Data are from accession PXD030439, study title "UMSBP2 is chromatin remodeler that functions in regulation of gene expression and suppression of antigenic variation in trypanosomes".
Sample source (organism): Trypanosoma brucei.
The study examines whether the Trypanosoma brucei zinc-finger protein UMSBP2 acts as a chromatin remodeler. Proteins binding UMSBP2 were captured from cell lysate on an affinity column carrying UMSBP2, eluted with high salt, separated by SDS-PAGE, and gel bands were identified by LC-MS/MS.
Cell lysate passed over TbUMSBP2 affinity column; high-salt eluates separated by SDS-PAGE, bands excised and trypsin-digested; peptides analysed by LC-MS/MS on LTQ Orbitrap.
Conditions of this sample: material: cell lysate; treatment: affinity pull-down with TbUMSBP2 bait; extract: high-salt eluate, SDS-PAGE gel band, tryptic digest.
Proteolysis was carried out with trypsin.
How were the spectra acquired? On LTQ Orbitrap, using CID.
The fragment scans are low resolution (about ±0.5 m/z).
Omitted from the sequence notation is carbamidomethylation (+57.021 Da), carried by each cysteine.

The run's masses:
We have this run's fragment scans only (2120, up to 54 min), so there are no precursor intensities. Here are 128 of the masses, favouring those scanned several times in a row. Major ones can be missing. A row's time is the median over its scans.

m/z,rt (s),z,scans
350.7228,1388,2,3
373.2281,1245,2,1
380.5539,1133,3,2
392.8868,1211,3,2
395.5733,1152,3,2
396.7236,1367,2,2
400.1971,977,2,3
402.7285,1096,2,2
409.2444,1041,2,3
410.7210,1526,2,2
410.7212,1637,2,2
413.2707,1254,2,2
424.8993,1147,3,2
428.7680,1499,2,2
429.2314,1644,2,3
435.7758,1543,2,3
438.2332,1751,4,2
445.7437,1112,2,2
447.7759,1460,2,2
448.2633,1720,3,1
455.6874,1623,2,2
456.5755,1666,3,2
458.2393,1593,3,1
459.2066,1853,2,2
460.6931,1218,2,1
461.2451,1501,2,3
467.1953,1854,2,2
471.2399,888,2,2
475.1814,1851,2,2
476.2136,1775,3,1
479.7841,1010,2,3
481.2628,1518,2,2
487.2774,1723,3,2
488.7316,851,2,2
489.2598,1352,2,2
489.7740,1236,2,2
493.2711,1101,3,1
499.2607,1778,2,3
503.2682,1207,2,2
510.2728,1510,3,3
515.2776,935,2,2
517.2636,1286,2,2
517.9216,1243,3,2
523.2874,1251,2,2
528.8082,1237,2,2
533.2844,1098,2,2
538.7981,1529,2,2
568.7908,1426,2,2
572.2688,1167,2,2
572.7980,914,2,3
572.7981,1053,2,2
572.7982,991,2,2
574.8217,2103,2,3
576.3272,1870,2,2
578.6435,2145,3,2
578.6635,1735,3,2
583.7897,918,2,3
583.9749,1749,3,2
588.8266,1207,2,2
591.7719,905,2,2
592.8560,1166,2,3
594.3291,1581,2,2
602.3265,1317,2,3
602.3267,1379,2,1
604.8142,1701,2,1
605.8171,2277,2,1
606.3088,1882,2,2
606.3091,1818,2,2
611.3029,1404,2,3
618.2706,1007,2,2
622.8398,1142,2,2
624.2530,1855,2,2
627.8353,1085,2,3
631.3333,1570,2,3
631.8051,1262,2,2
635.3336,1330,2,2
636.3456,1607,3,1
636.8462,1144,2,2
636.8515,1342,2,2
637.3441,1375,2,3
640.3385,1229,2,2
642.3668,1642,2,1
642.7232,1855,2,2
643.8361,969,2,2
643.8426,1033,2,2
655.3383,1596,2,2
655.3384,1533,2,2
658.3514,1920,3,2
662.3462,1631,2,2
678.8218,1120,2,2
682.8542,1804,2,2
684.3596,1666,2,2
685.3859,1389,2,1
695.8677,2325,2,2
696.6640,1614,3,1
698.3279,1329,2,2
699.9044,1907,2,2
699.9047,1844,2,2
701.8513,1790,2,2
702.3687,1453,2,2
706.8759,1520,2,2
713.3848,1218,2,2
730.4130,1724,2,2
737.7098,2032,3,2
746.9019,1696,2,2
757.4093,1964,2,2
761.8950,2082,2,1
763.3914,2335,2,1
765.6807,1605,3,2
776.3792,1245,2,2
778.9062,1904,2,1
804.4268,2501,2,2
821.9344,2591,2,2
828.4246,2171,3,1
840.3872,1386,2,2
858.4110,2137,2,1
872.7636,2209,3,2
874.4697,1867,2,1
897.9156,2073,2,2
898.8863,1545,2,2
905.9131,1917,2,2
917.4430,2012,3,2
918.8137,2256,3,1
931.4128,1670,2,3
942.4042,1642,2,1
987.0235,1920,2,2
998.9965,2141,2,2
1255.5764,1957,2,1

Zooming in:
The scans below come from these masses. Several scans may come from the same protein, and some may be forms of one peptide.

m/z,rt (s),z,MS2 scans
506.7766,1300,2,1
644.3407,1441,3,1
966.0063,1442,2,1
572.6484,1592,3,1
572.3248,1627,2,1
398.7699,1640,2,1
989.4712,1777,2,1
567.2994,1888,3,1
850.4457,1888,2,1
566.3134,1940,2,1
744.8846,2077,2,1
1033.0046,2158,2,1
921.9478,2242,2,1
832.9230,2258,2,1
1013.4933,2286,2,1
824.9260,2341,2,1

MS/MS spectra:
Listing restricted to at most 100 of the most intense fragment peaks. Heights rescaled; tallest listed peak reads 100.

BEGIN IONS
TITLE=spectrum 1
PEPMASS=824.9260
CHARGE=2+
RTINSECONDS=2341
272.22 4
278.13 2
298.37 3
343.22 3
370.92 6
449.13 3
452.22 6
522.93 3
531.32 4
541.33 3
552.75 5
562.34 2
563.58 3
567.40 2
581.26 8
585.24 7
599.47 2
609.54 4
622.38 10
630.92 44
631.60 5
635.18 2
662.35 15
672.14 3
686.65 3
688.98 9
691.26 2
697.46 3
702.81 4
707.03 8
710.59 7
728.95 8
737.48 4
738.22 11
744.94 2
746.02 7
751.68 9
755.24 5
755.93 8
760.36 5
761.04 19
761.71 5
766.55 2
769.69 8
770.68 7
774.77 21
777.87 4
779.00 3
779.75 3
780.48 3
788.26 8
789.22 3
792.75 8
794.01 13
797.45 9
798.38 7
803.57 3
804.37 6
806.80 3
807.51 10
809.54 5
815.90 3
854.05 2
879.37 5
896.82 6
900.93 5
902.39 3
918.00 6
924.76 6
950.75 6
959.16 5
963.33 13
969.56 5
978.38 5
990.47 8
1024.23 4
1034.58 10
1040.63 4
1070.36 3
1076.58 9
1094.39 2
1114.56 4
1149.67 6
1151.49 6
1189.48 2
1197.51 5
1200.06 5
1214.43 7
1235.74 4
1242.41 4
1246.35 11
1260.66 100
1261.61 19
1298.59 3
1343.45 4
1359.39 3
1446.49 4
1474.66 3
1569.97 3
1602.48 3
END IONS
Call: MASVPEADSVVQFLR 0.99
Assignments: y5 (662.35); y8 (963.33); y9 (1034.58); y11 (1260.66); y11++ (630.92); b12 (1214.43); b14 (1474.66); b12-NH3 (1197.51); y11 M+1 (1261.61)

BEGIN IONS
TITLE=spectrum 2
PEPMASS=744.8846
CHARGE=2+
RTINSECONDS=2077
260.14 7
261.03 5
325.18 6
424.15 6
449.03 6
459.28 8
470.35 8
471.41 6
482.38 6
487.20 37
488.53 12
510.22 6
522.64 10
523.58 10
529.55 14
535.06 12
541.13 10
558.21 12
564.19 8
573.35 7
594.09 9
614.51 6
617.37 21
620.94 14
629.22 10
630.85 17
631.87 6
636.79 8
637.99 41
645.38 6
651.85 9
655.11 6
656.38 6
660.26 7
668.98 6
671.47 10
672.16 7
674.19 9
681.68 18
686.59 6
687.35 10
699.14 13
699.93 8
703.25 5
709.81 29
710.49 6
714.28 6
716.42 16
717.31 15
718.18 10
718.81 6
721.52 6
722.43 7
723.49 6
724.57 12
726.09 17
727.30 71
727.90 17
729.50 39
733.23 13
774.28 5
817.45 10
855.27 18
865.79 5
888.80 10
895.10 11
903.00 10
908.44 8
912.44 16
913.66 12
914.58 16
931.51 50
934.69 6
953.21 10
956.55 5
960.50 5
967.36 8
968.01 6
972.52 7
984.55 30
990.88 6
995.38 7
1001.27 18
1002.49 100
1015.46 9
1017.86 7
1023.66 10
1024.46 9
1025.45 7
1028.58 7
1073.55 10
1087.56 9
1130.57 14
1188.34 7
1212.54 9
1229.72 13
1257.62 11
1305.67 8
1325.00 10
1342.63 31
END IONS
Call: DVSNAANTVEEVLK 0.99
Assignments: y2 (260.14); y5 (617.37); y6 (716.42); y7 (817.45); y8 (931.51); y9 (1002.49); y10 (1073.55); y12++ (637.99); y13++ (687.35); b5 (487.20); b6 (558.21); b7 (672.16); b11 (1130.57); b13 (1342.63); y4-H2O (470.35); y9-H2O (984.55); y12-NH3 (1257.62); b6-NH3 (541.13); b12-NH3 (1212.54); a5 (459.28)

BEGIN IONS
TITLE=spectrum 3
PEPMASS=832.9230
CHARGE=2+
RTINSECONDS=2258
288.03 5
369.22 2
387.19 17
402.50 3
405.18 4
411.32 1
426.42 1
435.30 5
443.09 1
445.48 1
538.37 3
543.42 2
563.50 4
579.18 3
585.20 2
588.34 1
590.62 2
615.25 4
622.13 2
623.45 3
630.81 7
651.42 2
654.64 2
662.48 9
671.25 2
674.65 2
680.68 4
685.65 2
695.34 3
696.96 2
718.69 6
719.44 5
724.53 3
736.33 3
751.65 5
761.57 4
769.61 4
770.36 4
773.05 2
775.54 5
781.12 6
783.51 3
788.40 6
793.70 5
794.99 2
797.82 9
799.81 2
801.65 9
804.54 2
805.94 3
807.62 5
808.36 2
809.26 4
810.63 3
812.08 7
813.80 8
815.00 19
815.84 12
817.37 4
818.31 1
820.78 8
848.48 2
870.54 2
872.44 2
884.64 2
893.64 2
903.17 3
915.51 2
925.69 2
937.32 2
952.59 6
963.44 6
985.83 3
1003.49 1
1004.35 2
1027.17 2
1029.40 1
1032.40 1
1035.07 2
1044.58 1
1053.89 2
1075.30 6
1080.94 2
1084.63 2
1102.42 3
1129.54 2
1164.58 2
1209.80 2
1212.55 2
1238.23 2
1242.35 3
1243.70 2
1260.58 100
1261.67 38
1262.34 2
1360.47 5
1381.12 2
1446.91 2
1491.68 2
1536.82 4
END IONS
Compared with scan 1, the neutral mass is about 15.99 Da heavier. Shared peaks include that scan's y5, y8 and y11.
Call: M(ox)ASVPEADSVVQFLR 0.99
Assignments: y3 (435.30); y5 (662.48); y6 (761.57); y8 (963.44); y11 (1260.58); b4 (405.18); b8 (817.37); b11 (1102.42); b4-H2O (387.19); b12-H2O (1212.55); b13-NH3 (1360.47); b8 M+1 (818.31); y11 M+1 (1261.67)

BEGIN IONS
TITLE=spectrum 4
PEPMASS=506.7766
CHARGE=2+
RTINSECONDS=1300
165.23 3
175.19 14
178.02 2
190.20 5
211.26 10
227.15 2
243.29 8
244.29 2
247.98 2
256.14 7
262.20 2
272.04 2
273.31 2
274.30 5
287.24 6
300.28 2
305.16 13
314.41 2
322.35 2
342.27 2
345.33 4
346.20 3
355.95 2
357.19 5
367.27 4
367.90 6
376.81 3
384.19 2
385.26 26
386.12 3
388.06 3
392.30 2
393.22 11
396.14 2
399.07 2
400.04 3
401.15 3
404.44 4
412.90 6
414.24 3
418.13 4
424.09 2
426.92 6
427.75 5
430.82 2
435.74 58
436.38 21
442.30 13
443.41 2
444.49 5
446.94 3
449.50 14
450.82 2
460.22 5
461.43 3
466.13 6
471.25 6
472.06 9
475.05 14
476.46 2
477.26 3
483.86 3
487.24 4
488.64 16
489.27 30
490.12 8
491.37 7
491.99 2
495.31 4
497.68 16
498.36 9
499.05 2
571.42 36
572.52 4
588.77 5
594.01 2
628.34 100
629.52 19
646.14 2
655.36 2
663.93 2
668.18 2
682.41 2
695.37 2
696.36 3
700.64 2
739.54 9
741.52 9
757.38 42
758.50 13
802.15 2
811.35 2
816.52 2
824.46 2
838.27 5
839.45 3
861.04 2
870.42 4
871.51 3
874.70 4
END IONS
Call: AALEGPEAVR 0.99
Assignments: y1 (175.19); y2 (274.30); y3 (345.33); y5 (571.42); y6 (628.34); y7 (757.38); y8++ (435.74); b4 (385.26); b5 (442.30); b8 (739.54); b4-H2O (367.27); precursor-H2O++ (497.68); b4 M+1 (386.12); b5 M+1 (443.41); y5 M+1 (572.52); y6 M+1 (629.52); y7 M+1 (758.50)

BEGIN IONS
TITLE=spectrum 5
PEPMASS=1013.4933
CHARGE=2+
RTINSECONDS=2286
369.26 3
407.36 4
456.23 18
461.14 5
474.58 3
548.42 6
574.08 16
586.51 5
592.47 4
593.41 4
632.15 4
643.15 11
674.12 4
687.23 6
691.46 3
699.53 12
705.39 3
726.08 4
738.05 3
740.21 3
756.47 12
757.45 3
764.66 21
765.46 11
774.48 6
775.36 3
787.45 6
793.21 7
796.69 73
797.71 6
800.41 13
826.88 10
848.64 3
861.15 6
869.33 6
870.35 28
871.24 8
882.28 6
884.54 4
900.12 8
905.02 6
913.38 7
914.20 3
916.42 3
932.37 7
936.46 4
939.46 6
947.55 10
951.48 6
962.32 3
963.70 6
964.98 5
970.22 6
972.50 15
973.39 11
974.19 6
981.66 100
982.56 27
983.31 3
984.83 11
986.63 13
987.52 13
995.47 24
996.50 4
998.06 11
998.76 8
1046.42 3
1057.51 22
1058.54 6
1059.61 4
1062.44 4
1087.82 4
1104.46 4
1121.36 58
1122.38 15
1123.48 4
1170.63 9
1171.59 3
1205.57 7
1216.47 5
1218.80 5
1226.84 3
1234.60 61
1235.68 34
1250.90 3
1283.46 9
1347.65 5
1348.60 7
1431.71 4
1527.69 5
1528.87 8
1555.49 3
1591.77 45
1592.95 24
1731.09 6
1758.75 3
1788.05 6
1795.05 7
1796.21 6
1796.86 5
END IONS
Call: SLSFPFIISSM(ox)TGGESHGR 0.99
Assignments: y3 (369.26); y4 (456.23); y7 (699.53); y8 (800.41); y9 (947.55); y11 (1121.36); y12 (1234.60); y13 (1347.65); y15 (1591.77); y15++ (796.69); y16++ (870.35); y11-NH3 (1104.46); y12-H2O (1216.47); b7-H2O (774.48); b7-H2O M+1 (775.36); y11 M+1 (1122.38); y12 M+1 (1235.68); y15 M+1 (1592.95)

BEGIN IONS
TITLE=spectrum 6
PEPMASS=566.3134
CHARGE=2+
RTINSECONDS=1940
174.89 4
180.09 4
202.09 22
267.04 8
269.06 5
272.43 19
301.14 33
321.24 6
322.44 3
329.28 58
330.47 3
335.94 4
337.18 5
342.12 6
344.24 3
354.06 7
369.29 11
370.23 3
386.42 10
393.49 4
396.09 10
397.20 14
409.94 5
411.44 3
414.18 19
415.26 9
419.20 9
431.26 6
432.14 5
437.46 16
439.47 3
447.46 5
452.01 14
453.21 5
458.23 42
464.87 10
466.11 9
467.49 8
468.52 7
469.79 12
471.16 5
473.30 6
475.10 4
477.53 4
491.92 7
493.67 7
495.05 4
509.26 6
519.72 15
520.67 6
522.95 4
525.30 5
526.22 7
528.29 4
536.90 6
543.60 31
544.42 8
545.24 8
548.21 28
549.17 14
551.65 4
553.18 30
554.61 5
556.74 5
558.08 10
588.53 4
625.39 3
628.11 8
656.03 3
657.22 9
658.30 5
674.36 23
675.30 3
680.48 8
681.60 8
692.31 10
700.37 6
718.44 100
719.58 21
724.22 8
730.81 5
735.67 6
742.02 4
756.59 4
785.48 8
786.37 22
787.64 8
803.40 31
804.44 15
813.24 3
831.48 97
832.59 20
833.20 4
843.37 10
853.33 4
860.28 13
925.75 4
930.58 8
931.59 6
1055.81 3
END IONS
Call: SNVLFIEGPR 0.99
Assignments: y3 (329.28); y4 (458.23); y6 (718.44); y7 (831.48); y8 (930.58); b2 (202.09); b3 (301.14); b4 (414.18); b6 (674.36); b7 (803.40); y6-H2O (700.37); b4-NH3 (397.20); b7-H2O (785.48); b7-NH3 (786.37); b8-NH3 (843.37); b6 M+1 (675.30); y6 M+1 (719.58); b7 M+1 (804.44); y7 M+1 (832.59); y8 M+1 (931.59)

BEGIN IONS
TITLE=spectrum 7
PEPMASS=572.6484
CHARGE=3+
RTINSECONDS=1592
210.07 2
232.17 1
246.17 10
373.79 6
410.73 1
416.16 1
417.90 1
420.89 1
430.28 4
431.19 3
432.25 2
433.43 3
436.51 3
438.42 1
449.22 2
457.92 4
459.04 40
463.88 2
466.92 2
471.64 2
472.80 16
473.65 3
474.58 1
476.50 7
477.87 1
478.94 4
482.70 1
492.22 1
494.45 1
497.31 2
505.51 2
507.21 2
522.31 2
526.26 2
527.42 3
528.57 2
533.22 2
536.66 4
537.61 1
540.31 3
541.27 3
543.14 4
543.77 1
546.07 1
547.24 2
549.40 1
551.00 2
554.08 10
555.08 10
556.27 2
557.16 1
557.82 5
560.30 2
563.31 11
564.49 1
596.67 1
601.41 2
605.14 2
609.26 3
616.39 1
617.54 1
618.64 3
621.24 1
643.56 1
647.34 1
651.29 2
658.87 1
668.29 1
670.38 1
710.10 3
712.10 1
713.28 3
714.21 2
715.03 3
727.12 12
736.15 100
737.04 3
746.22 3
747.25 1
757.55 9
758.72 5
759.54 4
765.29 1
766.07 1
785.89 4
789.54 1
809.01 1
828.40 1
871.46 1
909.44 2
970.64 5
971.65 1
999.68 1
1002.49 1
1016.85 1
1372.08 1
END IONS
Call: VVNRYPAAVHTFDVK 0.99
Assignments: y2 (246.17); y5 (609.26); y6 (746.22); y6++ (373.79); y8++ (459.04); y10++ (543.14); b8++ (436.51); b9 (970.64); b10++ (554.08); b13++ (736.15); b13-H2O++ (727.12); y6 M+1 (747.25); b9 M+1 (971.65)

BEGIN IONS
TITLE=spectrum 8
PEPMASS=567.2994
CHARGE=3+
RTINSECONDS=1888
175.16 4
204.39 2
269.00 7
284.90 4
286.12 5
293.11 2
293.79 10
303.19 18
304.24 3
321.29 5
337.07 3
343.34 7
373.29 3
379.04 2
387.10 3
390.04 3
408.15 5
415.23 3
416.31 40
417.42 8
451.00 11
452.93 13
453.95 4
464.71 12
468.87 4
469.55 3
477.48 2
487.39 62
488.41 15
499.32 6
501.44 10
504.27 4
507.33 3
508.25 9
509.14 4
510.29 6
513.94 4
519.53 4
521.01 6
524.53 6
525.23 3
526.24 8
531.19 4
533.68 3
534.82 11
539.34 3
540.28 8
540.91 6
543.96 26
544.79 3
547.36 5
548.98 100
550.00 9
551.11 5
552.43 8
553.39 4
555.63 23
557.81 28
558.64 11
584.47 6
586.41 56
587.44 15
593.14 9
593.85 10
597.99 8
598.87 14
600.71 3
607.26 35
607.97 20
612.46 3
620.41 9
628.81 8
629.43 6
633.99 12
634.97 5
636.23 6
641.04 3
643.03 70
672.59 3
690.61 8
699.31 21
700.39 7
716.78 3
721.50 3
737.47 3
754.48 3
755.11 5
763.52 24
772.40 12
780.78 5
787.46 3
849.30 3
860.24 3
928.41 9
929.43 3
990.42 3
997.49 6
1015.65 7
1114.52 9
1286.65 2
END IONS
Call: GVGHGIDYESVVALQR 0.99
Assignments: y1 (175.16); y2 (303.19); y3 (416.31); y4 (487.39); y5 (586.41); y5++ (293.79); b5 (408.15); b9 (928.41); b9++ (464.71); b10++ (508.25); b11 (1114.52); b11++ (557.81); b12++ (607.26); b13++ (643.03); b14++ (699.31); b10-H2O (997.49); b13-H2O++ (633.99); b15++ or y14-H2O++ (763.52); y14++ or y7 (772.40); y3 M+1 (417.42); y4 M+1 (488.41); y5 M+1 (587.44); b9 M+1 (929.43)

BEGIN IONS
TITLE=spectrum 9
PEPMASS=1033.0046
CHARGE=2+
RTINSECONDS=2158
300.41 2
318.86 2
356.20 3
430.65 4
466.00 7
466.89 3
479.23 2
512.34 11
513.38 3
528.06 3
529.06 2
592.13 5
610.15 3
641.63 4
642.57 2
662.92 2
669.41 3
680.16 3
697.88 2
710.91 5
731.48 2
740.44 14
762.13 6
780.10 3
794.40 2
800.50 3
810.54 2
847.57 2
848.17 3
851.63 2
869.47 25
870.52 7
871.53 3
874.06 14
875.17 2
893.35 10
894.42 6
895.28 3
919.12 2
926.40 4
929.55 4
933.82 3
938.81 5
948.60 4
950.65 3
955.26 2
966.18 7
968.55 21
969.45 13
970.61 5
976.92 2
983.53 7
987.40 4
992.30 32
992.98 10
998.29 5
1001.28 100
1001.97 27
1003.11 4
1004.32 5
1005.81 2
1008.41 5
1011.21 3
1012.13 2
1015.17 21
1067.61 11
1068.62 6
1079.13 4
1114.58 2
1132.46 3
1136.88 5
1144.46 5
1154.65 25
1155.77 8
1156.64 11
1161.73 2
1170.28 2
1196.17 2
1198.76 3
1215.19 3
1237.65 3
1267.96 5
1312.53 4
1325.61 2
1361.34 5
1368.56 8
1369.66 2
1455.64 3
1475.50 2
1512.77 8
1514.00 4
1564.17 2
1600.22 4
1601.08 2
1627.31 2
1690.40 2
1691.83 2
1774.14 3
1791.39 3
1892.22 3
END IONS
Call: (ac)-M(ox)EFSGSTLSVVEVEHTVR 0.99
Assignments: y4 (512.34); y6 (740.44); y7 (869.47); y8 (968.55); y9 (1067.61); y10 (1154.65); y14 (1512.77); y15++ (800.50); y16++ (874.06); b5 (610.15); b9 (998.29); b12 (1325.61); b8-H2O (893.35); y4 M+1 (513.38); y7 M+1 (870.52); y8 M+1 (969.45); y9 M+1 (1068.62); y10 M+1 (1155.77)

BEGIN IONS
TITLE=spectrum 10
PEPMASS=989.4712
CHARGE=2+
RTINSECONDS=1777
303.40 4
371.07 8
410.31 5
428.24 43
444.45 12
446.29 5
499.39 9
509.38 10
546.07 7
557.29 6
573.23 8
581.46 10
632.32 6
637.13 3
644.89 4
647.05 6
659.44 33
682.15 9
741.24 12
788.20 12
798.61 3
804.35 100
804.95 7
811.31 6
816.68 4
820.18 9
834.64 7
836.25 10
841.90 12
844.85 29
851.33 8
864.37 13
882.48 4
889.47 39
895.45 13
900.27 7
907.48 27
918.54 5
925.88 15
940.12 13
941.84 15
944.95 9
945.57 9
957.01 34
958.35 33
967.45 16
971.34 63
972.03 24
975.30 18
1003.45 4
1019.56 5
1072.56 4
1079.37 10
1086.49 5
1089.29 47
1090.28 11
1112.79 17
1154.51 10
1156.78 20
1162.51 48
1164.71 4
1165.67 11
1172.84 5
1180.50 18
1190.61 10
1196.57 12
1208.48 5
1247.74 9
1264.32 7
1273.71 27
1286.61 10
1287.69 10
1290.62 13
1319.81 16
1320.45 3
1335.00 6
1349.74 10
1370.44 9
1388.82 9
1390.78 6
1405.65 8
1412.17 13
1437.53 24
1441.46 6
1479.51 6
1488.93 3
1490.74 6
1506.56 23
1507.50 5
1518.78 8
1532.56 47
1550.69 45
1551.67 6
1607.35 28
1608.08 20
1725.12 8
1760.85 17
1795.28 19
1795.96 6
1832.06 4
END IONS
Call: DVGVTTDQCLTECAPLAK 0.99
Assignments: y4 (428.24); y5 (499.39); y6 (659.44); y8 (889.47); y10 (1162.51); y11 (1290.62); y12 (1405.65); y13 (1506.56); y14++ (804.35); y16++ (882.48); b4 (371.07); b6 (573.23); b10 (1089.29); b11 (1190.61); b12 (1319.81); b13 (1479.51); b14 (1550.69); b16 (1760.85); b17 (1832.06); y4-H2O (410.31); b9-H2O (958.35); b10-NH3 (1072.56); b14-H2O (1532.56); y7 or a8 (788.20); b10 M+1 (1090.28); y13 M+1 (1507.50); b14 M+1 (1551.67)

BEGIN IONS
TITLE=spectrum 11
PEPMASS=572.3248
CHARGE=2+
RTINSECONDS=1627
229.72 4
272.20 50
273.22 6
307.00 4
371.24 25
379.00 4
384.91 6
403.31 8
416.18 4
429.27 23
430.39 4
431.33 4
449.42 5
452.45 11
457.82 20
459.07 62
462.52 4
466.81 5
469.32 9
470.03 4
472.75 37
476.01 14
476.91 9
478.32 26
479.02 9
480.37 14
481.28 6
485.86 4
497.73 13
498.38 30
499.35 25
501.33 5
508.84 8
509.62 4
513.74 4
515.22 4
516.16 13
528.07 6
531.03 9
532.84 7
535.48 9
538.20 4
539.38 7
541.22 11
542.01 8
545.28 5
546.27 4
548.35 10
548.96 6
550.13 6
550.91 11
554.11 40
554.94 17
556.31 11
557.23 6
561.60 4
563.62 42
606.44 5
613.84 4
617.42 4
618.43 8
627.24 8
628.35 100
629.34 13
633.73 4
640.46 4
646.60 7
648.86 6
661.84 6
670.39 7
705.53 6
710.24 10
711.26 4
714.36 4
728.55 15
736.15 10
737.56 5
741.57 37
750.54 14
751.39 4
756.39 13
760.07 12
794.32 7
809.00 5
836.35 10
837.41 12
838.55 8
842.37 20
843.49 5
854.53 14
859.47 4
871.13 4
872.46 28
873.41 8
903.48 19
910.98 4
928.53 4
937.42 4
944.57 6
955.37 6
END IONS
Call: STLTIEQVPR 0.99
Assignments: y2 (272.20); y3 (371.24); y5 (628.35); y6 (741.57); y7 (842.37); y8++ (478.32); b4 (403.31); b5 (516.16); b8 (872.46); b5-H2O (498.38); b6-H2O (627.24); b7-NH3 (756.39); b8-H2O (854.53); precursor-H2O++ (563.62); y5 M+1 (629.34); y7 M+1 (843.49); b8 M+1 (873.41)

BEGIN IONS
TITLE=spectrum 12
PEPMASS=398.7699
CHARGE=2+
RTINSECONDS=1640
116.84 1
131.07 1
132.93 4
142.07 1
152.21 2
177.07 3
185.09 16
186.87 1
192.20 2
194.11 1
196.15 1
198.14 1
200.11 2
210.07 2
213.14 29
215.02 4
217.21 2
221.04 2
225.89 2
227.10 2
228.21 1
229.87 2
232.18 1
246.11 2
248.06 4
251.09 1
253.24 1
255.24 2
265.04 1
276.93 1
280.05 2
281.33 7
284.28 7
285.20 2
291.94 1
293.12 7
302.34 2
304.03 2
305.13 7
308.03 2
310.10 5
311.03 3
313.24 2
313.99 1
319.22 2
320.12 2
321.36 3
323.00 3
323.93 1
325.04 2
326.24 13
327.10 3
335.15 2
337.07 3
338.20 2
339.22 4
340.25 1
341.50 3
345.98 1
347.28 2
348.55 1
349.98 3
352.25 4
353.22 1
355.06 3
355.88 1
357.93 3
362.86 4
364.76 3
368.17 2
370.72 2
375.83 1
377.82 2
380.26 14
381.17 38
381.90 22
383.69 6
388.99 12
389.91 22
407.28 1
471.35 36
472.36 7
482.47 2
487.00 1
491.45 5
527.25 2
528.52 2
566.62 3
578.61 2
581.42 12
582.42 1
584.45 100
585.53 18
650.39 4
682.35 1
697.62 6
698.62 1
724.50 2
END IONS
Call: VLLPQVK 0.95
Assignments: y4 (471.35); y5 (584.45); y6 (697.62); b2 (213.14); b3 (326.24); b6 (650.39); a2 (185.09); precursor-H2O++ (389.91); y4 M+1 (472.36); y5 M+1 (585.53); y6 M+1 (698.62)

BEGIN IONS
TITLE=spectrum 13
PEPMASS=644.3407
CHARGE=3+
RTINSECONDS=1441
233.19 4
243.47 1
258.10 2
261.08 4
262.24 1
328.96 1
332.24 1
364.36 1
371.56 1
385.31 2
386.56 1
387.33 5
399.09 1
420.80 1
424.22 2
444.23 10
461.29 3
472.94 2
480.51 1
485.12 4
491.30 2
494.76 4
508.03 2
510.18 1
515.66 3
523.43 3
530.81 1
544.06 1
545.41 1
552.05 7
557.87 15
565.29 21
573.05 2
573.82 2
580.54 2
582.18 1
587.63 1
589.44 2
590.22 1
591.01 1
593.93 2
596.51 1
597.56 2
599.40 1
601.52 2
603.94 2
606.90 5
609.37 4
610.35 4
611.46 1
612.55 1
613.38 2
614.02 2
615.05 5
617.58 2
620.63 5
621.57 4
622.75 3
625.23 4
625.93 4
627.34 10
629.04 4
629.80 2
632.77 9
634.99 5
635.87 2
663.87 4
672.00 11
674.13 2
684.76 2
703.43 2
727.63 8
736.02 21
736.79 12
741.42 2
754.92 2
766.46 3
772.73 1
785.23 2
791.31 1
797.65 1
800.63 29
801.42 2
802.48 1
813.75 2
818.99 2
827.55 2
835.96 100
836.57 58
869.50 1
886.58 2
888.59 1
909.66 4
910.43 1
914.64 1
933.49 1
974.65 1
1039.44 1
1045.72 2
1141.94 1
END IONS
Call: LFAEQNVNEVQSKPTAR 0.99
Assignments: y4 (444.23); y10++ (565.29); y11++ (615.05); y12++ (672.00); y13++ (736.02); y14++ (800.63); y15++ (835.96); y15+++ (557.87); y16++ (909.66); b2 (261.08); b4 (461.29); b9++ (523.43); a2 (233.19)

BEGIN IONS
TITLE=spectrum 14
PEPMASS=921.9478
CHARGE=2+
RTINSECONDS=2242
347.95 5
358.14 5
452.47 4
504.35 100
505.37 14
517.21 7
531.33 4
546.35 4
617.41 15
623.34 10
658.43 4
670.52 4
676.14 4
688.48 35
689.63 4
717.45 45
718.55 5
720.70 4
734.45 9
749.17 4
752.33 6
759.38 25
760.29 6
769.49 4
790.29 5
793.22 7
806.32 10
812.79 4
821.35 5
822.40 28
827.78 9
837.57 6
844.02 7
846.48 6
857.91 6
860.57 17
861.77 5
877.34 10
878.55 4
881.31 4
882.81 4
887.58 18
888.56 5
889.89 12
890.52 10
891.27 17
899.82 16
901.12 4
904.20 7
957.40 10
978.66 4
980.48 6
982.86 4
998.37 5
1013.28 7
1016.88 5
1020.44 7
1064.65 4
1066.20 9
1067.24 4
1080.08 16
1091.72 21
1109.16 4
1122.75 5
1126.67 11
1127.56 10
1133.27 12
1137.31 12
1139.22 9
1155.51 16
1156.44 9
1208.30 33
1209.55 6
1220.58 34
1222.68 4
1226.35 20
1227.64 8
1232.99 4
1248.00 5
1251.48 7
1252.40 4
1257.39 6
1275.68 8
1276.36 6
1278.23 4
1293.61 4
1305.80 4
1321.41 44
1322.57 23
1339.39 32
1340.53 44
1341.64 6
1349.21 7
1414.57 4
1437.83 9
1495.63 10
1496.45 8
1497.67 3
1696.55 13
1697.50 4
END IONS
Call: SLM(ox)M(ox)GAECATAALPFLK 0.99
Assignments: y4 (504.35); y5 (617.41); y6 (688.48); y7 (759.38); y8 (860.57); y10 (1091.72); y10++ (546.35); y11 (1220.58); y14 (1495.63); b6 (623.34); b7 (752.33); b11 (1155.51); b12 (1226.35); b13 (1339.39); b16 (1696.55); y6-H2O (670.52); b7-H2O (734.45); b11-H2O (1137.31); y4 M+1 (505.37); y6 M+1 (689.63); y7 M+1 (760.29); b11 M+1 (1156.44); y14 M+1 (1496.45); b16 M+1 (1697.50)

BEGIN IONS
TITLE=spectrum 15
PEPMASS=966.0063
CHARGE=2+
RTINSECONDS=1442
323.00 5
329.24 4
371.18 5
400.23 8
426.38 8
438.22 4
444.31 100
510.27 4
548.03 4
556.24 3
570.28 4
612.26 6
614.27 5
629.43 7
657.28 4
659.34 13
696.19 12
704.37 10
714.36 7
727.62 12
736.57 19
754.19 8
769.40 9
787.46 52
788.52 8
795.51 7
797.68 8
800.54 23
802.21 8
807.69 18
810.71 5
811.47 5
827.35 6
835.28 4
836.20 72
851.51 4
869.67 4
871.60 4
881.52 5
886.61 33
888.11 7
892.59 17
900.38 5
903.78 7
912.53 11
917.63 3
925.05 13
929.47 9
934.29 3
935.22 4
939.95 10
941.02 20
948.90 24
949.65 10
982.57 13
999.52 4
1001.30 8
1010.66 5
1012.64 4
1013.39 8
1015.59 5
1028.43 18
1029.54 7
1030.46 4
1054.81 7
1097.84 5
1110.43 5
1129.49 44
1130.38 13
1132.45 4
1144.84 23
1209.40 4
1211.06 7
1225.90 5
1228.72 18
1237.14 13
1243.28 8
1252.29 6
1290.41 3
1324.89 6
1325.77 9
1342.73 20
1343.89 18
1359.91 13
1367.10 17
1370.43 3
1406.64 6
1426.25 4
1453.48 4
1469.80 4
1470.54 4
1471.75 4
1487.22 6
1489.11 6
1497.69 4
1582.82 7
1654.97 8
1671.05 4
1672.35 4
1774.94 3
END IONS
The same neutral mass as scan 13, in a different charge state and at about the same time. Recurring here: scan 13's y4, y14++ and y15++.
Call: LFAEQNVNEVQSKPTAR 0.99
Assignments: y4 (444.31); y6 (659.34); y7 (787.46); y8 (886.61); y9 (1015.59); y10 (1129.49); y11 (1228.72); y12 (1342.73); y14++ (800.54); y15 (1671.05); y15++ (836.20); b10 (1144.84); b12 (1359.91); y3-H2O (329.24); y4-H2O (426.38); y7-H2O (769.40); y12-H2O (1324.89); y12-NH3 (1325.77); y14-NH3 (1582.82); b9-NH3 (1028.43); b13-H2O (1469.80); y7 M+1 (788.52); b9-NH3 M+1 (1029.54); y10 M+1 (1130.38); y12 M+1 (1343.89)

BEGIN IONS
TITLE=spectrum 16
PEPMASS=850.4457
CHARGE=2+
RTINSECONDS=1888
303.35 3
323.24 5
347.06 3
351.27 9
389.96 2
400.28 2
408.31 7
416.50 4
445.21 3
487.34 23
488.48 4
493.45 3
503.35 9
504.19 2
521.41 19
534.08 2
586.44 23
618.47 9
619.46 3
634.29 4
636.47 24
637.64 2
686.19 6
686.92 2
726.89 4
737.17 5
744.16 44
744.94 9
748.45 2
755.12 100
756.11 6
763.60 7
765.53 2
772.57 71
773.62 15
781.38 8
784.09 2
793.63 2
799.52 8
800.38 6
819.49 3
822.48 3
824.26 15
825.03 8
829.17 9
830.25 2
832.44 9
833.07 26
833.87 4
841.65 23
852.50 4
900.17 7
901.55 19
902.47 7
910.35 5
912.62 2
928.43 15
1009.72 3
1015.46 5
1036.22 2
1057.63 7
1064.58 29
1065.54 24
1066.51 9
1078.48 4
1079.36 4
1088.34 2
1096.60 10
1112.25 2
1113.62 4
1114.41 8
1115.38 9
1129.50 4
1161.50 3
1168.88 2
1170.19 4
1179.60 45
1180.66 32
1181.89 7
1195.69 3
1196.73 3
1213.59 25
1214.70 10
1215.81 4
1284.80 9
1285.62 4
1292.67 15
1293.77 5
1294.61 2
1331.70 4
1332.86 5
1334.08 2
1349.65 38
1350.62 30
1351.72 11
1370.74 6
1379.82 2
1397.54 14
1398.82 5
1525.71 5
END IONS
The same neutral mass as scan 8, in a different charge state and at about the same time. Shared peaks include scan 8's b5, b9, y4 and y5.
Call: GVGHGIDYESVVALQR 0.99
Assignments: y4 (487.34); y5 (586.44); y8 (901.55); y9 (1064.58); y10 (1179.60); y11 (1292.67); y12 (1349.65); y13++ (744.16); b4 (351.27); b5 (408.31); b6 (521.41); b7 (636.47); b8 (799.52); b9 (928.43); b10 (1015.46); b12 (1213.59); y10-H2O (1161.50); y12-H2O (1331.70); b6-H2O (503.35); b8-H2O (781.38); b9-H2O (910.35); b11-H2O (1096.60); a4 (323.24); y7 or y14++ (772.57); precursor-H2O++ (841.65); y4 M+1 (488.48); b6-H2O M+1 (504.19); b7 M+1 (637.64); y8 M+1 (902.47); y9 M+1 (1065.54); y10 M+1 (1180.66); b12 M+1 (1214.70); y11 M+1 (1293.77); y12 M+1 (1350.62)

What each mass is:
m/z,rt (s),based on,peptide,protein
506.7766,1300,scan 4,AALEGPEAVR,idi1
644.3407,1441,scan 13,LFAEQNVNEVQSKPTAR,"Zinc finger, MYND-type containing 10 (Q384J6)"
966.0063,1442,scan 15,LFAEQNVNEVQSKPTAR,"Zinc finger, MYND-type containing 10 (Q384J6)"
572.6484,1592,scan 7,VVNRYPAAVHTFDVK,idi1
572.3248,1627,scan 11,STLTIEQVPR,"Zinc finger, MYND-type containing 10 (Q384J6)"
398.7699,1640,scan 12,VLLPQVK,idi1
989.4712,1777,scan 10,DVGVTTDQCLTECAPLAK,idi1
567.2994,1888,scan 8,GVGHGIDYESVVALQR,idi1
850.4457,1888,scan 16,GVGHGIDYESVVALQR,idi1
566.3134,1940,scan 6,SNVLFIEGPR,RNA-binding protein (Q382C8)
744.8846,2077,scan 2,DVSNAANTVEEVLK,"Zinc finger, MYND-type containing 10 (Q384J6)"
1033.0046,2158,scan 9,(ac)-M(ox)EFSGSTLSVVEVEHTVR,"Zinc finger, MYND-type containing 10 (Q384J6)"
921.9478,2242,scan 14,SLM(ox)M(ox)GAECATAALPFLK,idi1
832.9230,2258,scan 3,M(ox)ASVPEADSVVQFLR,RNA-binding protein (Q382C8)
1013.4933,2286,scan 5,SLSFPFIISSM(ox)TGGESHGR,idi1
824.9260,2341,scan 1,MASVPEADSVVQFLR,RNA-binding protein (Q382C8)

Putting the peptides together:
- Scans 1, 3 and 6: 2 peptides of RNA-binding protein (Tb11.01.5680, Q382C8). These scans cover residues 303-317 and 438-447 of its 480 residues.
- Scans 2, 9, 11, 13 and 15: 4 peptides of Zinc finger, MYND-type containing 10 (Tb11.01.0320, Q384J6). These scans cover residues 1-18, 146-176 and 338-347 of its 397 residues.
- Scans 4, 5, 7, 8, 10, 12, 14 and 16: 7 peptides of Isopentenyl-pyrophosphate isomerase (idi1, Q5QQ45). These scans cover residues 67-85, 109-123, 189-195, 202-217, 256-273 and 294-320 of its 356 residues.